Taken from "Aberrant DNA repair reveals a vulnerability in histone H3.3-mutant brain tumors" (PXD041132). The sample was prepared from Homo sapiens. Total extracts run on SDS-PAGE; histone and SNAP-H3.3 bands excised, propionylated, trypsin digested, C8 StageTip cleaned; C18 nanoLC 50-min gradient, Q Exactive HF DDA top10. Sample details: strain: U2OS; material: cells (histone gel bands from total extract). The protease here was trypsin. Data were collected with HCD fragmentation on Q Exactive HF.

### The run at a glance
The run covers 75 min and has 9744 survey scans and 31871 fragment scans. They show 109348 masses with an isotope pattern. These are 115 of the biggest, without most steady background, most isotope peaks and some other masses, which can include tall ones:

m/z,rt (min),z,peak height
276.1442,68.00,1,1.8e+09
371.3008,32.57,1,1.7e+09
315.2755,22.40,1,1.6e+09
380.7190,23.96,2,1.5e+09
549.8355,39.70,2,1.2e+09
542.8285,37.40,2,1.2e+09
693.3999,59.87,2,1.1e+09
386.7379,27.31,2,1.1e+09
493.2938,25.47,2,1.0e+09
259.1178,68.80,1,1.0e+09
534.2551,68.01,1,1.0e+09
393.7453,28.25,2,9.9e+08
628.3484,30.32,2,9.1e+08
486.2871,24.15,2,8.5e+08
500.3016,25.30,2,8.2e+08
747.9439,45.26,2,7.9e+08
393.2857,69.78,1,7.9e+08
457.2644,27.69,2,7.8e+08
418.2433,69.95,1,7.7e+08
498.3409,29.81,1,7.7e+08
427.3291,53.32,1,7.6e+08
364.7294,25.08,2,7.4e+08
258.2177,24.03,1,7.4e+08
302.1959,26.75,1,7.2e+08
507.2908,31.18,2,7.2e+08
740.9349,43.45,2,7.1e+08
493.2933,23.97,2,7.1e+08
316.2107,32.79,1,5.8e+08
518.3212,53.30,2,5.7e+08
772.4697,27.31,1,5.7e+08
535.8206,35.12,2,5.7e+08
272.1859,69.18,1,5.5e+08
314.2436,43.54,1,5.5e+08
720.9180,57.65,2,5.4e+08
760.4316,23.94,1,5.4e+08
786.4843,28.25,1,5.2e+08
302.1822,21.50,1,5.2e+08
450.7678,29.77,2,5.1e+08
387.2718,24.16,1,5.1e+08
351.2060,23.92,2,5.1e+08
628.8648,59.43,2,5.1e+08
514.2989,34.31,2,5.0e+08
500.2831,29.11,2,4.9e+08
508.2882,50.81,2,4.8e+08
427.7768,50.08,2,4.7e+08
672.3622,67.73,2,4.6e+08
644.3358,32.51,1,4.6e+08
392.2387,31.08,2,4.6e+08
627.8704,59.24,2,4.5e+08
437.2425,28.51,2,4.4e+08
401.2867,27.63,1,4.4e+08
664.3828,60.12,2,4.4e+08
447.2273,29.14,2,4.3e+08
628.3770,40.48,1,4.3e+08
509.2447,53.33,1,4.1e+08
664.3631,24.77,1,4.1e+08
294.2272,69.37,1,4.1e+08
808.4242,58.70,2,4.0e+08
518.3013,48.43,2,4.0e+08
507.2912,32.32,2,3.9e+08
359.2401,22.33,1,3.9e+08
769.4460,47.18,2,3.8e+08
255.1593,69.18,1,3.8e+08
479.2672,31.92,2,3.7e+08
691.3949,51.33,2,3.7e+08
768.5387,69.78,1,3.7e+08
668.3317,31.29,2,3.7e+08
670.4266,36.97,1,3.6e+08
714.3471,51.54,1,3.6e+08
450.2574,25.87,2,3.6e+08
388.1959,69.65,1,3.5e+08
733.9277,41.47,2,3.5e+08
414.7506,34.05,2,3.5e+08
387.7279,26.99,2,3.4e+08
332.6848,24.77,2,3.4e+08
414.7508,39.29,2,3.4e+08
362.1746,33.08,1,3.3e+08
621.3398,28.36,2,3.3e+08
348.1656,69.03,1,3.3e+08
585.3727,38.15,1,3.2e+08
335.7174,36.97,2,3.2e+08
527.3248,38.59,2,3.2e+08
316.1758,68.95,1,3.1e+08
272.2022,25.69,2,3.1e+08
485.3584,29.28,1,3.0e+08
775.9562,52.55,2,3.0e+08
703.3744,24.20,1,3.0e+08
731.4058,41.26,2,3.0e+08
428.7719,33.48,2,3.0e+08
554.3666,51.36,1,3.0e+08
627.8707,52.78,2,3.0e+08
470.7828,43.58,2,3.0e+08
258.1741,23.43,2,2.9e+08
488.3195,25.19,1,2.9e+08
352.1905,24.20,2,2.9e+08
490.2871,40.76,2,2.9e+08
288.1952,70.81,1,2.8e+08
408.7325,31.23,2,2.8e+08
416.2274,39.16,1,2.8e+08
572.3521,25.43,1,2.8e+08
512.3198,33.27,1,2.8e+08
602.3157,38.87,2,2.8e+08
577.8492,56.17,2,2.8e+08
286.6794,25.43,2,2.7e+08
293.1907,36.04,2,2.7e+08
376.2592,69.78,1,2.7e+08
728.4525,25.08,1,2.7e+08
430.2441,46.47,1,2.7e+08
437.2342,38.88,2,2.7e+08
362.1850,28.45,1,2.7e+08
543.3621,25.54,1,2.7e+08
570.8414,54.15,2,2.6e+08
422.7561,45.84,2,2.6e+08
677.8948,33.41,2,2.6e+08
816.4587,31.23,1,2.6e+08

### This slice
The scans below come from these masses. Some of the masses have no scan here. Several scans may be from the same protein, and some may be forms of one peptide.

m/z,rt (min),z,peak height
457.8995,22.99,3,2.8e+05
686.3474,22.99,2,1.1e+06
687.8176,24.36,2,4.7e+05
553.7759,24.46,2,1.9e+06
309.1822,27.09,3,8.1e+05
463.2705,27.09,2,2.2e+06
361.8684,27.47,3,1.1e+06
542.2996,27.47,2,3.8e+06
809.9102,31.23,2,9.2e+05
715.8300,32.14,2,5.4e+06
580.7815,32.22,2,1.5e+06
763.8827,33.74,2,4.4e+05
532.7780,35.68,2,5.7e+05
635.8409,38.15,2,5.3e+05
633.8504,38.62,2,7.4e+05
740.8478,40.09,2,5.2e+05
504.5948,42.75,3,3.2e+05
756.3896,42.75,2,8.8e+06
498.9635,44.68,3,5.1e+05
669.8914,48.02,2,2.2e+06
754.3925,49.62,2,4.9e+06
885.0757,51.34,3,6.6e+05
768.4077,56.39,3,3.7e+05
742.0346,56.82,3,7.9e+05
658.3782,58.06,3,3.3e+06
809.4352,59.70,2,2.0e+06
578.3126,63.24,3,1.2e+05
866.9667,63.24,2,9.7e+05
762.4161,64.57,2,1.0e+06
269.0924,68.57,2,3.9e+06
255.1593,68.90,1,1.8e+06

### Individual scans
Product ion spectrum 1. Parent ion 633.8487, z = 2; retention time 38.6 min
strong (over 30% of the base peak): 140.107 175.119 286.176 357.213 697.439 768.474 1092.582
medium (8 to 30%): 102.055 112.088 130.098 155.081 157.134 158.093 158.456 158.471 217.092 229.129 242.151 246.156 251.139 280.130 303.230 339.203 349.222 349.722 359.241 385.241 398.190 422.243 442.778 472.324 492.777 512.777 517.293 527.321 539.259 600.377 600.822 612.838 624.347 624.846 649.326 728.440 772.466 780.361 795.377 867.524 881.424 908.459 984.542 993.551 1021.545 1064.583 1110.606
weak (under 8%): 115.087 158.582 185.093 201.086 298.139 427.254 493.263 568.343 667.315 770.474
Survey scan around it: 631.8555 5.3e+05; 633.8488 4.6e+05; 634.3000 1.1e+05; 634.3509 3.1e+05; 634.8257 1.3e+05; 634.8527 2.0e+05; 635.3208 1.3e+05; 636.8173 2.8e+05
Fragment annotation:
y1	175.119
y2	246.156
y3	359.241
y4	472.324
y5	600.377
y6	728.440
y7(2+)	442.778
b5	539.259
b6	667.315
b7	795.377
b7(2+)	398.190
b8	908.459
b9	1021.545
b10	1092.582
y1-17	158.093
y2-17	229.129
y7-17	867.524
a2	155.081
a9	993.551
a10	1064.583
precursor-18(2+)	624.846
E immonium	102.055
R-17 immonium	112.088
Putative IDs:
- [Gln->pyro-Glu]-QAAERQQLIAR (0.98)
Protein: DnaJ homolog subfamily C member 17 (DNAJC17, Q9NVM6)

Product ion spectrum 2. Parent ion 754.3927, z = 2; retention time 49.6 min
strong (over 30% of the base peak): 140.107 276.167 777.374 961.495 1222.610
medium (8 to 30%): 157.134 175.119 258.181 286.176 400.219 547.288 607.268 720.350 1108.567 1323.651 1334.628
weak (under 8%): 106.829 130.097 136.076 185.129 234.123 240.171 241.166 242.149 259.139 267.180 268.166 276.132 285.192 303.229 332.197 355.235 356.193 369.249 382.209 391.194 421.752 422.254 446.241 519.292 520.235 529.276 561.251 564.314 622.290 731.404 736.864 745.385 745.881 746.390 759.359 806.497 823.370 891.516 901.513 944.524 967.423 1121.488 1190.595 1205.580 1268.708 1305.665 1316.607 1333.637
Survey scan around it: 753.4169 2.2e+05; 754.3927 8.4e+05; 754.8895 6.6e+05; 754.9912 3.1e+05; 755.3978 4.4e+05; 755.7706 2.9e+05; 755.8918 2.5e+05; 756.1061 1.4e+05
Fragment annotation:
y1	175.119
y2	276.167
y3	391.194
y4	520.235
y5	607.268
y6	720.350
y7	777.374
y8	961.495
y9	1108.567
y10	1222.610
y11	1323.651
b2	286.176
b3	400.219
b4	547.288
b5	731.404
b7	901.513
y2-17	259.139
y7-18	759.359
y10-17	1205.580
b2-18	268.166
b3-18	382.209
b4-18	529.276
a1	157.134
a2	258.181
a4	519.292
precursor-18(2+)	745.385
precursor-17(2+)	745.881
internal-K[Propionyl]G	242.149
internal-FK[Propionyl]	332.197
internal-K[Propionyl]GL	355.235
internal-NFK[Propionyl]	446.241
Putative IDs:
- K[Propionyl]TNFK[Propionyl]GLSEDTR (0.85)
Protein: PHD finger protein 6 (PHF6, Q8IWS0)

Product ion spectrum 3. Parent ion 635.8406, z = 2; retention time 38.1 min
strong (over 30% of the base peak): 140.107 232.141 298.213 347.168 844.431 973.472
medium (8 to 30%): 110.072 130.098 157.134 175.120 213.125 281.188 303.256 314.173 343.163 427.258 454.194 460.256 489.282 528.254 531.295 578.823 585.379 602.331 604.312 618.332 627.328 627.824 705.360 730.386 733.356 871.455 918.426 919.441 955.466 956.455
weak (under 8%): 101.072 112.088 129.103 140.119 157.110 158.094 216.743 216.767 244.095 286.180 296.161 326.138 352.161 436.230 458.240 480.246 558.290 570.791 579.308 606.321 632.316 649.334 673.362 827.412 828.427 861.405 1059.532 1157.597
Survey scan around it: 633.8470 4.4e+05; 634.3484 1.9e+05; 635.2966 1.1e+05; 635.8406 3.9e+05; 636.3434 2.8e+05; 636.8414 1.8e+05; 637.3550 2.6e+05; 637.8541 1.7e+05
Fragment annotation:
y1	175.120
y2	232.141
y3	347.168
y4	460.256
y5	531.295
y6	602.331
y7	673.362
y8	730.386
y9	844.431
y10	973.472
y11	1157.597
y11(2+)	579.308
b2	298.213
b3	427.258
y1-18	157.110
y1-17	158.094
y9-17	827.412
y10-18	955.466
y10-17	956.455
y11-17(2+)	570.791
b2-17	281.188
precursor-17(2+)	627.328
internal-EN	244.095
internal-K[Propionyl]E-28	286.180
internal-K[Propionyl]E-18	296.161
internal-K[Propionyl]E	314.173
R-17 immonium	112.088
Putative IDs:
- IK[Propionyl]ENGAAALDGR (0.90)
Protein: Synaptojanin-2-binding protein (SYNJ2BP, P57105)

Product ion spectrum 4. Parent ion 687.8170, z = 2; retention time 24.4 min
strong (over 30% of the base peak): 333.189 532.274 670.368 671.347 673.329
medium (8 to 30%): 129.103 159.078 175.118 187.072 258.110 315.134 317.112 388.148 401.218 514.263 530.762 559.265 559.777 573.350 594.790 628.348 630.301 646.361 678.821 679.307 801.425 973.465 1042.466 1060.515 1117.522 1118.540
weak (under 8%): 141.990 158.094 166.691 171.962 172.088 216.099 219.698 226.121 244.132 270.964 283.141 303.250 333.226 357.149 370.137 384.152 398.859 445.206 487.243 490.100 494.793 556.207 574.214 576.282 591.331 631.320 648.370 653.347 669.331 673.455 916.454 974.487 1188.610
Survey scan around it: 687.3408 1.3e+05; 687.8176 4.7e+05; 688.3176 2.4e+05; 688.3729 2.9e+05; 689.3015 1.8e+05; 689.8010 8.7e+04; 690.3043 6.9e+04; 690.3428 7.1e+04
Fragment annotation:
y1	175.118
y3	333.189
y6	576.282
y7	673.329
y8	801.425
y8(2+)	401.218
y9	916.454
y10	973.465
y10(2+)	487.243
y11	1060.515
y11(2+)	530.762
y12	1117.522
y12(2+)	559.265
y13(2+)	594.790
y14(2+)	630.301
b2	187.072
b3	258.110
b4	315.134
b7	574.214
b12	1042.466
y1-17	158.094
b5-18	384.152
b7-18	556.207
a2	159.078
precursor-18(2+)	678.821
precursor-17(2+)	679.307
internal-AGS	216.099
internal-PGA	226.121
internal-DK	244.132
internal-GSGD	317.112
Putative IDs:
- DAAGSGDKPGADTGR (0.99)
Protein: Large ribosomal subunit protein mL53 (MRPL53, Q96EL3)

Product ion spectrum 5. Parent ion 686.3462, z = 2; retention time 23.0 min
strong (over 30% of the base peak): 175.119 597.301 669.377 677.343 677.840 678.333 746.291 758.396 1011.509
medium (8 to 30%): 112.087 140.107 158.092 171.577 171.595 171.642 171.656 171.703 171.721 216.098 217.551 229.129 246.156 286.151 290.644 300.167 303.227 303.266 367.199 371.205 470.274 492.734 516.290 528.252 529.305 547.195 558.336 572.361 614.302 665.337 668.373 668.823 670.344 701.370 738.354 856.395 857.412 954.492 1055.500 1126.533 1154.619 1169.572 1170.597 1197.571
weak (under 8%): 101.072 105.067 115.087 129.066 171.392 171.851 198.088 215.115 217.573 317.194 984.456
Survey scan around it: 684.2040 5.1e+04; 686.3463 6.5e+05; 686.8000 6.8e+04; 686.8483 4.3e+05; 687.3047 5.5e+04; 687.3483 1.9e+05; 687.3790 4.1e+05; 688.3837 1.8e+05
Fragment annotation:
y1	175.119
y2	246.156
y3	317.194
y5	516.290
y8	701.370
y9	758.396
b2	129.066
b3	216.098
b7	614.302
b11	856.395
b12	984.456
b12(2+)	492.734
b13	1055.500
b13(2+)	528.252
b14	1126.533
b15	1197.571
y1-17	158.092
y2-17	229.129
y3-17	300.167
y4-17	371.205
y11-17	954.492
y12-17	1011.509
b3-18	198.088
a2	101.072
a15	1169.572
precursor-18(2+)	677.343
R-17 immonium	112.087
Putative IDs:
- AGSQGGRGGGAQAAAR (0.99)
Protein: THO complex subunit 4 (ALYREF, Q86V81)

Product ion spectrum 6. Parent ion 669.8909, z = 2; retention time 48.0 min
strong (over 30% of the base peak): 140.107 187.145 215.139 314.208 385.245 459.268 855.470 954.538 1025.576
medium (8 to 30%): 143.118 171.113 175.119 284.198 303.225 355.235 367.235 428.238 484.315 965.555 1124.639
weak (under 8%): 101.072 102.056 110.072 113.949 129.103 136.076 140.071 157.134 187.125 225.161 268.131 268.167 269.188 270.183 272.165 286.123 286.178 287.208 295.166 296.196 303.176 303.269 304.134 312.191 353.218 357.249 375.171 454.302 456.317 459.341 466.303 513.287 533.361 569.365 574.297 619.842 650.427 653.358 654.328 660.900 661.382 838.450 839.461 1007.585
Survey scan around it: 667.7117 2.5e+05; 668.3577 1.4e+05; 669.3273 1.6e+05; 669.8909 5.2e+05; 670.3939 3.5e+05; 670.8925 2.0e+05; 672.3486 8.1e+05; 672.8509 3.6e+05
Fragment annotation:
y1	175.119
y2	303.176
y4	459.268
y5	574.297
y7	855.470
y7(2+)	428.238
y8	954.538
y9	1025.576
y9(2+)	513.287
y10	1124.639
b2	215.139
b3	314.208
b4	385.245
b5	484.315
y6-17	654.328
y7-17	838.450
b3-18	296.196
b4-18	367.235
b5-18	466.303
b6-18	650.427
a2	187.145
a4	357.249
a5	456.317
precursor-17(2+)	661.382
internal-VA-28	143.118
internal-VA	171.113
internal-VAV	270.183
internal-VK[Propionyl]	284.198
internal-AVK[Propionyl]	355.235
internal-VAVK[Propionyl]	454.302
Q immonium	101.072
Putative IDs:
- TLVAVK[Propionyl]PDGVQR (0.90)
Protein: Nucleoside diphosphate kinase, mitochondrial (NME4, O00746)

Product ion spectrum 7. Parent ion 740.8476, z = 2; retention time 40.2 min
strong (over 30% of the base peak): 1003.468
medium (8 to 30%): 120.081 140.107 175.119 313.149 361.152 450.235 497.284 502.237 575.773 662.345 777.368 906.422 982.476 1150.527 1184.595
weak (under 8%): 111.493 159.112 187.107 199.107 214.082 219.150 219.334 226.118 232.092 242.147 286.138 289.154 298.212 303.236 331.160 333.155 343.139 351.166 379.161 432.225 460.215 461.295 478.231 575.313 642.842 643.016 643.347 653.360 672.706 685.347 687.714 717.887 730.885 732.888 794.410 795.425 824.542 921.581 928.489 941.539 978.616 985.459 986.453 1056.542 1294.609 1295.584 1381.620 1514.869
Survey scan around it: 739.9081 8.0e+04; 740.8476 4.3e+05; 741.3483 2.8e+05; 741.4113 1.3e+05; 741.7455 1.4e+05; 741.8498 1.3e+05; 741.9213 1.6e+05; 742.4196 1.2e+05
Fragment annotation:
y1	175.119
y4	575.313
y5	662.345
y6	777.368
y7	906.422
y8	1003.468
y8(2+)	502.237
y9	1150.527
y9(2+)	575.773
y12	1381.620
b2	187.107
b4	331.160
b5	478.231
y8-18	985.459
y8-17	986.453
b3-18	226.118
b4-18	313.149
b5-18	460.215
a2	159.112
a5	450.235
internal-SGS-18	214.082
internal-SGS	232.092
internal-SGSF	379.161
F immonium	120.081
Putative IDs:
- VSGSFPEDSSK[Propionyl]ER (0.90)
Protein: Syntaxin-7 (STX7, O15400)

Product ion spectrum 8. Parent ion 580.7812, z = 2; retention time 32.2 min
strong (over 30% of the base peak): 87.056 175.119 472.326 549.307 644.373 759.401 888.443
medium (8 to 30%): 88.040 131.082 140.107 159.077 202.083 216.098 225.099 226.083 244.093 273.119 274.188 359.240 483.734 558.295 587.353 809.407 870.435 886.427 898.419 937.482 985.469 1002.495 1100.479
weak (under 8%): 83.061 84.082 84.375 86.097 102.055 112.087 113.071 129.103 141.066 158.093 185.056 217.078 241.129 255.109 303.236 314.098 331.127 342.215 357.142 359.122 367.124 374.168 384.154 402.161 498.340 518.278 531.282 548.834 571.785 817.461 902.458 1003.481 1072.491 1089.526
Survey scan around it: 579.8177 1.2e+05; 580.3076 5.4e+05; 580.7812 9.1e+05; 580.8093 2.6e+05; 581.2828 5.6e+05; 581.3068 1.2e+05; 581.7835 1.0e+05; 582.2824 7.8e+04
Fragment annotation:
y1	175.119
y2	359.240
y3	472.326
y4	587.353
y5	644.373
y6	759.401
y7	888.443
y8	1002.495
y9	1089.526
b2	159.077
b3	273.119
b4	402.161
y1-17	158.093
y2-17	342.215
y7-18	870.435
y8-17	985.469
y9-17	1072.491
b2-18	141.066
b3-18	255.109
b4-18	384.154
a2	131.082
a4	374.168
internal-SN	202.083
internal-NE-28	216.098
internal-NE-18	226.083
internal-NE	244.093
internal-SNE	331.127
internal-NED	359.122
L/I immonium	86.097
N immonium	87.056
D immonium	88.040
E immonium	102.055
R-17 immonium	112.087
Putative IDs:
- ASNEDGDIK[Propionyl]R (0.90)
Protein: SUMO-activating enzyme subunit 2 (UBA2, Q9UBT2)

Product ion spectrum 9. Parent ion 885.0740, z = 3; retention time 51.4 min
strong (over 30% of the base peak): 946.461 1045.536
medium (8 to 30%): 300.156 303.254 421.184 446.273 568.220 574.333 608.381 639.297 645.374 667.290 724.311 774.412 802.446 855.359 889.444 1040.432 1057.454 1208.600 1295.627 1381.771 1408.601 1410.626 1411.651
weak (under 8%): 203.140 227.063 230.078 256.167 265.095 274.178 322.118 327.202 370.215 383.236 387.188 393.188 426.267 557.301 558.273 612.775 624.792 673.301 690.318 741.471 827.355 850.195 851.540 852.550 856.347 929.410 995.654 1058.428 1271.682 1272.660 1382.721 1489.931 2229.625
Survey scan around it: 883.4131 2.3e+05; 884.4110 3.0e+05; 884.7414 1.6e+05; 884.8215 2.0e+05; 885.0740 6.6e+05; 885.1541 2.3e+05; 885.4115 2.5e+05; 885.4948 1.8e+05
Fragment annotation: no assignments
Putative IDs: unidentified

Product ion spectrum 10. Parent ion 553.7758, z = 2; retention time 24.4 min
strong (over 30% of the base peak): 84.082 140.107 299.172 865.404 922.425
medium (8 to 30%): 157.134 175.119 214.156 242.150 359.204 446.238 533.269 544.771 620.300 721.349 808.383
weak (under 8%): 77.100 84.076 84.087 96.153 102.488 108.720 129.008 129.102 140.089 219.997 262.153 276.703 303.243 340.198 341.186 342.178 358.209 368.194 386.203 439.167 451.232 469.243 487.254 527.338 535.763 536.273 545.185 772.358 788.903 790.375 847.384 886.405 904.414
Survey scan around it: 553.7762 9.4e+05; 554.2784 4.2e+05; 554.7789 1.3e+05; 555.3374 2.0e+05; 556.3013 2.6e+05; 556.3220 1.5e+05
Fragment annotation:
y1	175.119
y2	262.153
y3	359.204
y4	446.238
y5	533.269
y6	620.300
y7	721.349
y8	808.383
y9	865.404
y10	922.425
b2	242.150
b3	299.172
b4	386.203
b5	487.254
y3-17	342.178
y8-18	790.375
y10-18	904.414
b4-18	368.194
b5-18	469.243
a1	157.134
a2	214.156
a4	358.209
precursor-18(2+)	544.771
Putative IDs:
- K[Propionyl]GGSTSSSPSR (0.90)
Protein: Delta(14)-sterol reductase LBR (LBR, Q14739)

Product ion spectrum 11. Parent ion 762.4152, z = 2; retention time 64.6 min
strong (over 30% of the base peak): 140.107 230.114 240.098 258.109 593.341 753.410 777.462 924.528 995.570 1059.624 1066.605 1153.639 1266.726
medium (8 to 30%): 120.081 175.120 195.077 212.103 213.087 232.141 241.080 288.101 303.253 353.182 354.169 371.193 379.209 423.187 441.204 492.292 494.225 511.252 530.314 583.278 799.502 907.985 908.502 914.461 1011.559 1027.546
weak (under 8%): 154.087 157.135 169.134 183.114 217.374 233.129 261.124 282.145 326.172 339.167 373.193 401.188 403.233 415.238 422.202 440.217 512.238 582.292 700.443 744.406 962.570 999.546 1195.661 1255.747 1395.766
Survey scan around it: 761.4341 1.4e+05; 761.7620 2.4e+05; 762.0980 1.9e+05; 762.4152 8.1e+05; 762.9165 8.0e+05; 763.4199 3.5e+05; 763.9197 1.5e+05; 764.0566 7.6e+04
Fragment annotation:
y1	175.120
y2	232.141
y3	379.209
y4	492.292
y5	593.341
y6	777.462
y7	924.528
y8	995.570
y9	1066.605
y10	1153.639
y11	1266.726
y12	1395.766
b2	258.109
b3	371.193
b2-18	240.098
b2-17	241.080
b3-18	353.182
b3-17	354.169
b4-18	440.217
b5-18	511.252
b5-17	512.238
b6-18	582.292
b6-17	583.278
b8-17	914.461
a2	230.114
precursor-18(2+)	753.410
internal-AFK[Propionyl]	403.233
F immonium	120.081
Putative IDs:
- QEISAAFK[Propionyl]TLFGR (0.90)
Protein: Annexin A5 (ANXA5, P08758)

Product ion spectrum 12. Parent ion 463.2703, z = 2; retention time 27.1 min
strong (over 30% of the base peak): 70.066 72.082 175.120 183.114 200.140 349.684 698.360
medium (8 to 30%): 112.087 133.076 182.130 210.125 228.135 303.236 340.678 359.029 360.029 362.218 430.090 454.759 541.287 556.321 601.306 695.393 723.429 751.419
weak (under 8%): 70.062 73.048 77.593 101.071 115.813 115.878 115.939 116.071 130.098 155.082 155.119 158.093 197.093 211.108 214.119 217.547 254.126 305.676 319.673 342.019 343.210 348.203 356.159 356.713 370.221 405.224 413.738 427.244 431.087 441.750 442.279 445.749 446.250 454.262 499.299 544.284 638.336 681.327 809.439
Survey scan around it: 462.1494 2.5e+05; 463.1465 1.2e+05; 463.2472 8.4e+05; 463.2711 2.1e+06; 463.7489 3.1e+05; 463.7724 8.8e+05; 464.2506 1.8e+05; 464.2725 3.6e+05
Fragment annotation:
y1	175.120
y4	442.279
y5	499.299
y6	556.321
y7(2+)	356.713
y8(2+)	413.738
b2	214.119
b3	370.221
b4	427.244
b6	541.287
b7	638.336
b7(2+)	319.673
b8	751.419
y1-17	158.093
y7-17	695.393
y7-17(2+)	348.203
y8-17	809.439
y8-17(2+)	405.224
b2-17	197.093
a8	723.429
precursor-18(2+)	454.262
precursor-17(2+)	454.759
P immonium	70.066
V immonium	72.082
R-17 immonium	112.087
Putative IDs:
- VNRGGGPIR (0.99)
Protein: THO complex subunit 4 (ALYREF, Q86V81)

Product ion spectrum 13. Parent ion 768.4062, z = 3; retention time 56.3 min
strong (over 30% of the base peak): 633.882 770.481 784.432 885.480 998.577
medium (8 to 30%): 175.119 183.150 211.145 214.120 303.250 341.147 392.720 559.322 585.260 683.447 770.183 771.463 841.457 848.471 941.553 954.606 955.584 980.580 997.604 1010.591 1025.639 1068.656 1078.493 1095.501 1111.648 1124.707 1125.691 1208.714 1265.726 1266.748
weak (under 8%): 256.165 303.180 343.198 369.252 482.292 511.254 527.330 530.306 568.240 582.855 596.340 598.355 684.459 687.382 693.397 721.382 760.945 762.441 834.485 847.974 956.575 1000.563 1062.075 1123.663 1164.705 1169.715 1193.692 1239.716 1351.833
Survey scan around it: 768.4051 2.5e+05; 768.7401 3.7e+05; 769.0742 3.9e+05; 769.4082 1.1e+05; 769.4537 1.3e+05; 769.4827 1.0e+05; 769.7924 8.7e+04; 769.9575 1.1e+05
Fragment annotation:
y1	175.119
y4	559.322
y5	687.382
y6	784.432
y6(2+)	392.720
y7	885.480
y8	998.577
y9	1111.648
y10	1208.714
y11	1265.726
b2	214.120
b6	585.260
b12	1095.501
y10-17(2+)	596.340
b6-17	568.240
b12-17	1078.493
internal-PL-28	183.150
internal-PL	211.145
internal-AK[Propionyl]	256.165
internal-DQP	341.147
internal-PGADLG	511.254
Putative IDs:
- VNAGDQPGADLGPLITPQAK[Propionyl]ER (0.90)
Protein: Methylmalonate-semialdehyde/malonate-semialdehyde dehydrogenase [acylating], mitochondrial (ALDH6A1, Q02252)

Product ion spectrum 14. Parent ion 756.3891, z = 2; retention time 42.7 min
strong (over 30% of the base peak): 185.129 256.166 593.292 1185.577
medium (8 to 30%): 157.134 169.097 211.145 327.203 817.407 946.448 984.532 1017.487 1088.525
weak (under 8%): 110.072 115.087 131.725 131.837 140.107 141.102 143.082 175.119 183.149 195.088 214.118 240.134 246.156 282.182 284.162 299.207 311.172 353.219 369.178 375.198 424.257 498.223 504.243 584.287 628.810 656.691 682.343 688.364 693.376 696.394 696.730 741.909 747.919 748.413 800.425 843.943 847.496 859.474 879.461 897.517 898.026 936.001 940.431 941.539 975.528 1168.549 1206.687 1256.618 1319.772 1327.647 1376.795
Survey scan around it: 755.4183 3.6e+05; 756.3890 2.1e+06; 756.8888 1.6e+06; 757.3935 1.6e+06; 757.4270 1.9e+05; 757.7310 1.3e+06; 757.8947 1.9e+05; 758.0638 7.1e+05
Fragment annotation:
y1	175.119
y2	246.156
y3	375.198
y4	504.243
y5	688.364
y6	817.407
y7	946.448
y8	1017.487
y9	1088.525
y10	1185.577
y10(2+)	593.292
y11	1256.618
y11(2+)	628.810
y12	1327.647
b2	185.129
b3	256.166
b4	327.203
b5	424.257
y10-17	1168.549
y10-18(2+)	584.287
a2	157.134
a4	299.207
internal-AA-28	115.087
internal-AP-28	141.102
internal-AA	143.082
internal-AP	169.097
internal-AAP	240.134
internal-AAPA	311.172
internal-LAAP	353.219
internal-PAAE	369.178
internal-PAAEE	498.223
internal-PAAEEK[Propionyl]	682.343
Putative IDs:
- ALAAPAAEEK[Propionyl]EEAR (0.90)
Protein: Large neutral amino acids transporter small subunit 1 (SLC7A5, Q01650)

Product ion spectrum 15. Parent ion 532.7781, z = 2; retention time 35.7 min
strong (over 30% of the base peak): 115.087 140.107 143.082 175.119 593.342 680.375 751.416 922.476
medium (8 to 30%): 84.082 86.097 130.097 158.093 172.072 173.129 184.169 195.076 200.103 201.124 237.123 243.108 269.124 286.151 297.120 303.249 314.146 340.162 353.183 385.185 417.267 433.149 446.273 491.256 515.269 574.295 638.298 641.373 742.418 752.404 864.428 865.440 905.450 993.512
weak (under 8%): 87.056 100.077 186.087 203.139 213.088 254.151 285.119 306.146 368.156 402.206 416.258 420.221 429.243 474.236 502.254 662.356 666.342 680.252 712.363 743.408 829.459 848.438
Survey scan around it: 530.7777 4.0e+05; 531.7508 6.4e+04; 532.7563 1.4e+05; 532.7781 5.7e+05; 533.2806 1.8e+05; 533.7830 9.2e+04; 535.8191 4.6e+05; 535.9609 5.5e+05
Fragment annotation:
y1	175.119
y3	446.273
y4	593.342
y5	680.375
y6	751.416
y8	922.476
y9	993.512
b2	143.082
b3	200.103
b4	314.146
b5	385.185
y1-17	158.093
y3-17	429.243
y5-18	662.356
y7-17	848.438
y8-17	905.450
b4-17	297.120
b5-17	368.156
a2	115.087
a4	286.151
internal-GN	172.072
internal-NA	186.087
internal-AGN	243.108
internal-ASF	306.146
N immonium	87.056
Putative IDs:
- AAGNASFSK[Propionyl]R (0.90)
Protein: Histone deacetylase complex subunit SAP30 (SAP30, O75446)

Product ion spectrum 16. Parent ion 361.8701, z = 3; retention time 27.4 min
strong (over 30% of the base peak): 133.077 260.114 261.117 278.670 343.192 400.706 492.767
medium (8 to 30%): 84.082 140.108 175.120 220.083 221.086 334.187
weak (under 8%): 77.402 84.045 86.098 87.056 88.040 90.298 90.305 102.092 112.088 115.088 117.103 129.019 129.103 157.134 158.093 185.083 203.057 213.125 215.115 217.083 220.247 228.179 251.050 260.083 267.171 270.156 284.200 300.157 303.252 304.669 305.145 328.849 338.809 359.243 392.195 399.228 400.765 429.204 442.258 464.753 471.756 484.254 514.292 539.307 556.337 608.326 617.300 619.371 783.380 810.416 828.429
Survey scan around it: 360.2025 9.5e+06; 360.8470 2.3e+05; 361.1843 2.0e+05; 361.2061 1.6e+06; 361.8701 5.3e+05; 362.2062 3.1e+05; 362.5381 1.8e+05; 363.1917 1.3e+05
Fragment annotation:
y1	175.120
y4	556.337
y4(2+)	278.670
y5(2+)	343.192
y6(2+)	400.706
y7(2+)	492.767
y7(3+)	328.849
b2	284.200
b3	399.228
y1-17	158.093
y3-17	442.258
y4-17	539.307
y4-17(2+)	270.156
y5-18(2+)	334.187
y6-17	783.380
y6-17(2+)	392.195
y7-17(2+)	484.254
b2-17	267.171
internal-K[Propionyl]D	300.157
internal-K[Propionyl]DE	429.204
E-18 immonium	84.045
D immonium	88.040
R-17 immonium	112.088
Putative IDs:
- VK[Propionyl]DEPQRR (0.90)
Protein: Non-histone chromosomal protein HMG-17 (HMGN2, P05204) (or a close relative)

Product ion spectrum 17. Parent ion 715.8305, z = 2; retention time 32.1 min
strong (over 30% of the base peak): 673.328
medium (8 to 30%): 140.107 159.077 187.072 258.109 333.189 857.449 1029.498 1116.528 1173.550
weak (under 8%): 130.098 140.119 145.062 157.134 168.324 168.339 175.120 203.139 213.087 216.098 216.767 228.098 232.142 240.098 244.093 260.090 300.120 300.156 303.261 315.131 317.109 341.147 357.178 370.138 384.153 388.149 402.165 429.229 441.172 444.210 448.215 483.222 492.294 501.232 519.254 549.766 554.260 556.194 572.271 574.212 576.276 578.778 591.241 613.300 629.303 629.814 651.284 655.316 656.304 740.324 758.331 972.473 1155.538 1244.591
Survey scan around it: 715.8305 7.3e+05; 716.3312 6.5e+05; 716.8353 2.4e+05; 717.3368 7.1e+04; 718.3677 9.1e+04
Compared with scan 4, the neutral mass is about 56.03 Da heavier. Recurring here: scan 4's b2, b3, b4, b7, y1, y3, y6 and y7. Moved by the same mass, divided by the ion's charge: that scan's y8 to 857.449, y8(2+) to 429.229, y9 to 972.473, y10 to 1029.498, y11 to 1116.528.
Fragment annotation:
y1	175.120
y2	232.142
y3	333.189
y4	448.215
y5	519.254
y6	576.276
y7	673.328
y8	857.449
y8(2+)	429.229
y9	972.473
y10	1029.498
y11	1116.528
y12	1173.550
y13	1244.591
b2	187.072
b3	258.109
b4	315.131
b5	402.165
b7	574.212
b8	758.331
y7-18	655.316
y7-17	656.304
y11-18(2+)	549.766
y12-18	1155.538
b3-18	240.098
b5-18	384.153
b6-18	441.172
b8-18	740.324
b11-18(2+)	483.222
a2	159.077
internal-GS	145.062
internal-AGS	216.098
internal-GAD	244.093
internal-SGD	260.090
internal-DK[Propionyl]	300.156
internal-GSGD	317.109
internal-PGAD	341.147
internal-GDK[Propionyl]	357.178
internal-SGDK[Propionyl]	444.210
Putative IDs:
- DAAGSGDK[Propionyl]PGADTGR (0.90)
Protein: Large ribosomal subunit protein mL53 (MRPL53, Q96EL3)

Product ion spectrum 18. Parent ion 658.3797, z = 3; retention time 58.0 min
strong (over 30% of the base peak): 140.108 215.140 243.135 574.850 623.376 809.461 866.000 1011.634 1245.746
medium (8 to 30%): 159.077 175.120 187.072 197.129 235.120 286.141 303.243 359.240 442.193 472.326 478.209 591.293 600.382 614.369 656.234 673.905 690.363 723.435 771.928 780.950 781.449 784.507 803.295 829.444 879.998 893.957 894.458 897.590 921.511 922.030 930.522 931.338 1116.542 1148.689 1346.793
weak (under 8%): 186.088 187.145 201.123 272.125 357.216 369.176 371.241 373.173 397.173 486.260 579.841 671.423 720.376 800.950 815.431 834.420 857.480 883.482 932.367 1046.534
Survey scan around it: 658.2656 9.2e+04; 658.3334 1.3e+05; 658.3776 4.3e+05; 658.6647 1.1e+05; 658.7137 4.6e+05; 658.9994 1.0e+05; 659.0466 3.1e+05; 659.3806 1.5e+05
Fragment annotation:
y1	175.120
y2	359.240
y3	472.326
y4	600.382
y5	784.507
y6	897.590
y7	1011.634
y8	1148.689
y8(2+)	574.850
y9	1245.746
y9(2+)	623.376
y10	1346.793
y10(2+)	673.905
y11(2+)	723.435
y12(2+)	780.950
y13(2+)	809.461
y14(2+)	866.000
y15(2+)	930.522
b2	243.135
y13-17(2+)	800.950
y14-17(2+)	857.480
y15-18(2+)	921.511
a2	215.140
internal-VT	201.123
internal-PH	235.120
internal-GDV	272.125
internal-LGD	286.141
internal-GDVT	373.173
y12(2+) iso1	781.449
Putative IDs:
- IELGDVTPHNIK[Propionyl]QLK[Propionyl]R (0.90)
Protein: N-alpha-acetyltransferase 50 (NAA50, Q9GZZ1)

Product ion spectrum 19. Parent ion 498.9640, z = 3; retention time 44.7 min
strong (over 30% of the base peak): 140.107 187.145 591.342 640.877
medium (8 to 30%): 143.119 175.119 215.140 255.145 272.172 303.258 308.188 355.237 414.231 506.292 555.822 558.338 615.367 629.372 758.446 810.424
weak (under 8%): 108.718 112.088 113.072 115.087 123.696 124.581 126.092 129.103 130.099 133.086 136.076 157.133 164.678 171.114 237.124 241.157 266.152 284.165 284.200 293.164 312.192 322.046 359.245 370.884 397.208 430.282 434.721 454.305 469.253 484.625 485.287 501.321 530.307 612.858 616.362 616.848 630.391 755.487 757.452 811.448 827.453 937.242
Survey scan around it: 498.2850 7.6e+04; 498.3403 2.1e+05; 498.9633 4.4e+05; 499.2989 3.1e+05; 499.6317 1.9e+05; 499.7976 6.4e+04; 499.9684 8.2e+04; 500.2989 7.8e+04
Relative to scan 6, this peptide measures about 156.10 Da heavier. Recurring here: that scan's b2 and y1. Moved by the same mass, divided by the ion's charge: scan 6's y4 to 615.367 (y5 here), y7(2+) to 506.292 (y8(2+) here), y9(2+) to 591.342 (y10(2+) here).
Fragment annotation:
y1	175.119
y4	558.338
y5	615.367
y5(2+)	308.188
y7	827.453
y7(2+)	414.231
y8(2+)	506.292
y9(2+)	555.822
y10(2+)	591.342
y11(2+)	640.877
b2	215.140
y7-17	810.424
a2	187.145
internal-VA-28	143.119
internal-VA	171.114
internal-VK[Propionyl]	284.200
internal-AVK[Propionyl]	355.237
internal-K[Propionyl]PD	397.208
internal-VAVK[Propionyl]	454.305
R-17 immonium	112.088
Putative IDs:
- TLVAVK[Propionyl]PDGVQRR (0.90)
Protein: Nucleoside diphosphate kinase, mitochondrial (NME4, O00746)

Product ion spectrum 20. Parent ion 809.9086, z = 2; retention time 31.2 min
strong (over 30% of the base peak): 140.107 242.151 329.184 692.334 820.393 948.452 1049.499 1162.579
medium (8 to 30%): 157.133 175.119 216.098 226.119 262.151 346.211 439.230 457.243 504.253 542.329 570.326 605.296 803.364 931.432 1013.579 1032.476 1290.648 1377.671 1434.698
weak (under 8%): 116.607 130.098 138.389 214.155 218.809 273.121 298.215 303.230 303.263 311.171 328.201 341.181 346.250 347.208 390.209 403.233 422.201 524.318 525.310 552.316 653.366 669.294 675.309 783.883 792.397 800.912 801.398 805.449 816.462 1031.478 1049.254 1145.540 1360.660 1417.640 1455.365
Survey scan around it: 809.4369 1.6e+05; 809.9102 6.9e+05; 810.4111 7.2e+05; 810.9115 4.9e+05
Fragment annotation:
y1	175.119
y2	262.151
y3	390.209
y4	504.253
y5	605.296
y6	692.334
y7	820.393
y8	948.452
y9	1049.499
y10	1162.579
y11	1290.648
y12	1377.671
y13	1434.698
b2	242.151
b3	329.184
b4	457.243
b5	570.326
y6-17	675.309
y7-17	803.364
y8-17	931.432
y9-17	1032.476
y12-17	1360.660
b3-18	311.171
b4-18	439.230
b5-18	552.316
b6-18	653.366
a1	157.133
a2	214.155
a5	542.329
precursor-18(2+)	800.912
precursor-17(2+)	801.398
internal-SQ	216.098
internal-GSQ	273.121
Putative IDs:
- K[Propionyl]GSQITQQSTNQSR (0.85)
Protein: Cyclin-dependent kinase 9 (CDK9, P50750)

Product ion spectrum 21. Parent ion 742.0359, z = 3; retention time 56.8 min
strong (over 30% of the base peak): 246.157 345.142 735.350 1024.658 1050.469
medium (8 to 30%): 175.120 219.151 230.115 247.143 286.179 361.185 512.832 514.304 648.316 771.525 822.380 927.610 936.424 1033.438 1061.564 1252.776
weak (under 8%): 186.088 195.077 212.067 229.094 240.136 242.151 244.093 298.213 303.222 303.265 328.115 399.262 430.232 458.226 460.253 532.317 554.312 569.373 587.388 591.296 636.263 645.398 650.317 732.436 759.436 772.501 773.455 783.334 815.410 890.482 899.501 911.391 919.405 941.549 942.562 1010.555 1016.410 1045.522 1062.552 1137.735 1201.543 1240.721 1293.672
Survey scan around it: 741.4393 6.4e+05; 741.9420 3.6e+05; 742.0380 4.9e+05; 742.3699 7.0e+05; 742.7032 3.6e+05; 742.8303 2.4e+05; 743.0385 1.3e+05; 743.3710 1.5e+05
Fragment annotation:
y1	175.120
y2	246.157
y3	361.185
y4	460.253
y5	591.296
y6	648.316
y7	735.350
y8	822.380
y9	936.424
y10	1050.469
b2	247.143
b4	532.317
b5	645.398
b6	759.436
b7	890.482
y9-17	919.405
y10-17	1033.438
b4-18	514.304
a2	219.151
internal-NN	229.094
internal-TK[Propionyl]	286.179
internal-K[Propionyl]I	298.213
internal-TK[Propionyl]I	399.262
Putative IDs:
- FVTK[Propionyl]INMNGINNSSGMVDAR (0.90)
Protein: Ubiquitin-conjugating enzyme E2 variant 2 (UBE2V2, Q15819)

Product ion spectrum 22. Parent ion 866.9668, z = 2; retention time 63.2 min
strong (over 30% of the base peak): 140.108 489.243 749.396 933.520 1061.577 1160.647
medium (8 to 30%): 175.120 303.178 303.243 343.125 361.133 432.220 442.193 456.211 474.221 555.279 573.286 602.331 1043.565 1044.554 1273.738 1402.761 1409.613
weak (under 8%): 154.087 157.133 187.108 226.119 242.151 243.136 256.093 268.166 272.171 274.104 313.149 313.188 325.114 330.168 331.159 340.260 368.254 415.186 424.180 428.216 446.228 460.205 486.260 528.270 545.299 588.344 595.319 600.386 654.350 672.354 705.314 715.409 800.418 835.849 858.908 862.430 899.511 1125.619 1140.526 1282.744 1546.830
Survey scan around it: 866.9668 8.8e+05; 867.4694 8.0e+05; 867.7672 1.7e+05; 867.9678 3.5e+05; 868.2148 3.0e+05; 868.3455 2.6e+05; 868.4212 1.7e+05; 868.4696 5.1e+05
Fragment annotation:
y1	175.120
y3	303.178
y4	432.220
y5	489.243
y6	602.331
y7	749.396
y8	933.520
y9	1061.577
y10	1160.647
y11	1273.738
y12	1402.761
y14	1546.830
b2	187.108
b4	331.159
b5	460.205
b6	573.286
b7	672.354
b8	800.418
y9-18	1043.565
y9-17	1044.554
b3-18	226.119
b4-18	313.149
b5-18	442.193
b6-18	555.279
b7-18	654.350
a6	545.299
internal-EL	243.136
internal-GSE-18	256.093
internal-GSE	274.104
internal-QK[Propionyl]	313.188
internal-SEL	330.168
Putative IDs:
- VSGSELVQK[Propionyl]FIGEGAR (0.90)
Protein: 26S proteasome regulatory subunit 8 (PSMC5, P62195)

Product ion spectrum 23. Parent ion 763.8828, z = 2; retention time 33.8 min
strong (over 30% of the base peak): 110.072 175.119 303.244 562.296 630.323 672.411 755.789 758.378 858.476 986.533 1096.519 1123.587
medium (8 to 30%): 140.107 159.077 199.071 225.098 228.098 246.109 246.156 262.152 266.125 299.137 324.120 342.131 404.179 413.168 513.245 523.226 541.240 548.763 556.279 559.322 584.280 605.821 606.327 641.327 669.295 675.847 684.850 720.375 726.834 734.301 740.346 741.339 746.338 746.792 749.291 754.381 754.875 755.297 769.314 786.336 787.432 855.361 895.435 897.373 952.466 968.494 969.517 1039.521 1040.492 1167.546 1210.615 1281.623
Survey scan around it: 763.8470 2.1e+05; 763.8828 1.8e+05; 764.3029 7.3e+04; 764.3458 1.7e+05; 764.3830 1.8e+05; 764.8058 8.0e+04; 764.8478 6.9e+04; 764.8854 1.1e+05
Fragment annotation: no assignments
Putative IDs: unassigned

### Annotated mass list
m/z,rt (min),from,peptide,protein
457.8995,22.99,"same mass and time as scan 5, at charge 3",AGSQGGRGGGAQAAAR,ALYREF
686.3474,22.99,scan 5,AGSQGGRGGGAQAAAR,ALYREF
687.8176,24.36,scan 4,DAAGSGDKPGADTGR,MRPL53
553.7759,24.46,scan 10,K[Propionyl]GGSTSSSPSR,LBR
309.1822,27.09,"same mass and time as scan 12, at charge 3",VNRGGGPIR,ALYREF
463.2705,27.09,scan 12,VNRGGGPIR,ALYREF
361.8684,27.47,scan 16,VK[Propionyl]DEPQRR,HMGN2 (or a close relative)
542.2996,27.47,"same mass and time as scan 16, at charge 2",VK[Propionyl]DEPQRR,HMGN2 (or a close relative)
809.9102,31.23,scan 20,K[Propionyl]GSQITQQSTNQSR,CDK9
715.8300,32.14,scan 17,DAAGSGDK[Propionyl]PGADTGR,MRPL53
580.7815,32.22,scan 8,ASNEDGDIK[Propionyl]R,UBA2
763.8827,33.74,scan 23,unlabelled,-
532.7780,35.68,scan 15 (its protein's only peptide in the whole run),AAGNASFSK[Propionyl]R,SAP30 (rests on one peptide)
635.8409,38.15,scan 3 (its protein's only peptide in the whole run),IK[Propionyl]ENGAAALDGR,SYNJ2BP (rests on one peptide)
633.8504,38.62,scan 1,[Gln->pyro-Glu]-QAAERQQLIAR,DNAJC17
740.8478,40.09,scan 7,VSGSFPEDSSK[Propionyl]ER,STX7
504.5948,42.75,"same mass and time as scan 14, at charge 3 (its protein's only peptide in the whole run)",ALAAPAAEEK[Propionyl]EEAR,SLC7A5 (rests on one peptide)
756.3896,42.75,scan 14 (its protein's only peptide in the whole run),ALAAPAAEEK[Propionyl]EEAR,SLC7A5 (rests on one peptide)
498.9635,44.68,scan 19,TLVAVK[Propionyl]PDGVQRR,NME4
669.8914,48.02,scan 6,TLVAVK[Propionyl]PDGVQR,NME4
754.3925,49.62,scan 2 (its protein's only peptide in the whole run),K[Propionyl]TNFK[Propionyl]GLSEDTR,PHF6 (rests on one peptide)
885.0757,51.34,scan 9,unlabelled,-
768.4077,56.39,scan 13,VNAGDQPGADLGPLITPQAK[Propionyl]ER,ALDH6A1
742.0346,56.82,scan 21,FVTK[Propionyl]INMNGINNSSGMVDAR,UBE2V2
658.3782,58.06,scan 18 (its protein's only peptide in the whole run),IELGDVTPHNIK[Propionyl]QLK[Propionyl]R,NAA50 (rests on one peptide)
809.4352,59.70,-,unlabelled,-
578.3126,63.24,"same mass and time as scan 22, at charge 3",VSGSELVQK[Propionyl]FIGEGAR,PSMC5
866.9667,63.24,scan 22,VSGSELVQK[Propionyl]FIGEGAR,PSMC5
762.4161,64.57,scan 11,QEISAAFK[Propionyl]TLFGR,ANXA5
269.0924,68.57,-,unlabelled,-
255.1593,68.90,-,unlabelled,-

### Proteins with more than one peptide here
- Scans 5 and 12: 2 peptides of THO complex subunit 4 (ALYREF, Q86V81). These scans cover residues 32-56 of its 257 residues.
- Scans 6 and 19: 2 peptides of Nucleoside diphosphate kinase, mitochondrial (NME4, O00746). These scans cover residues 40-52 of its 187 residues.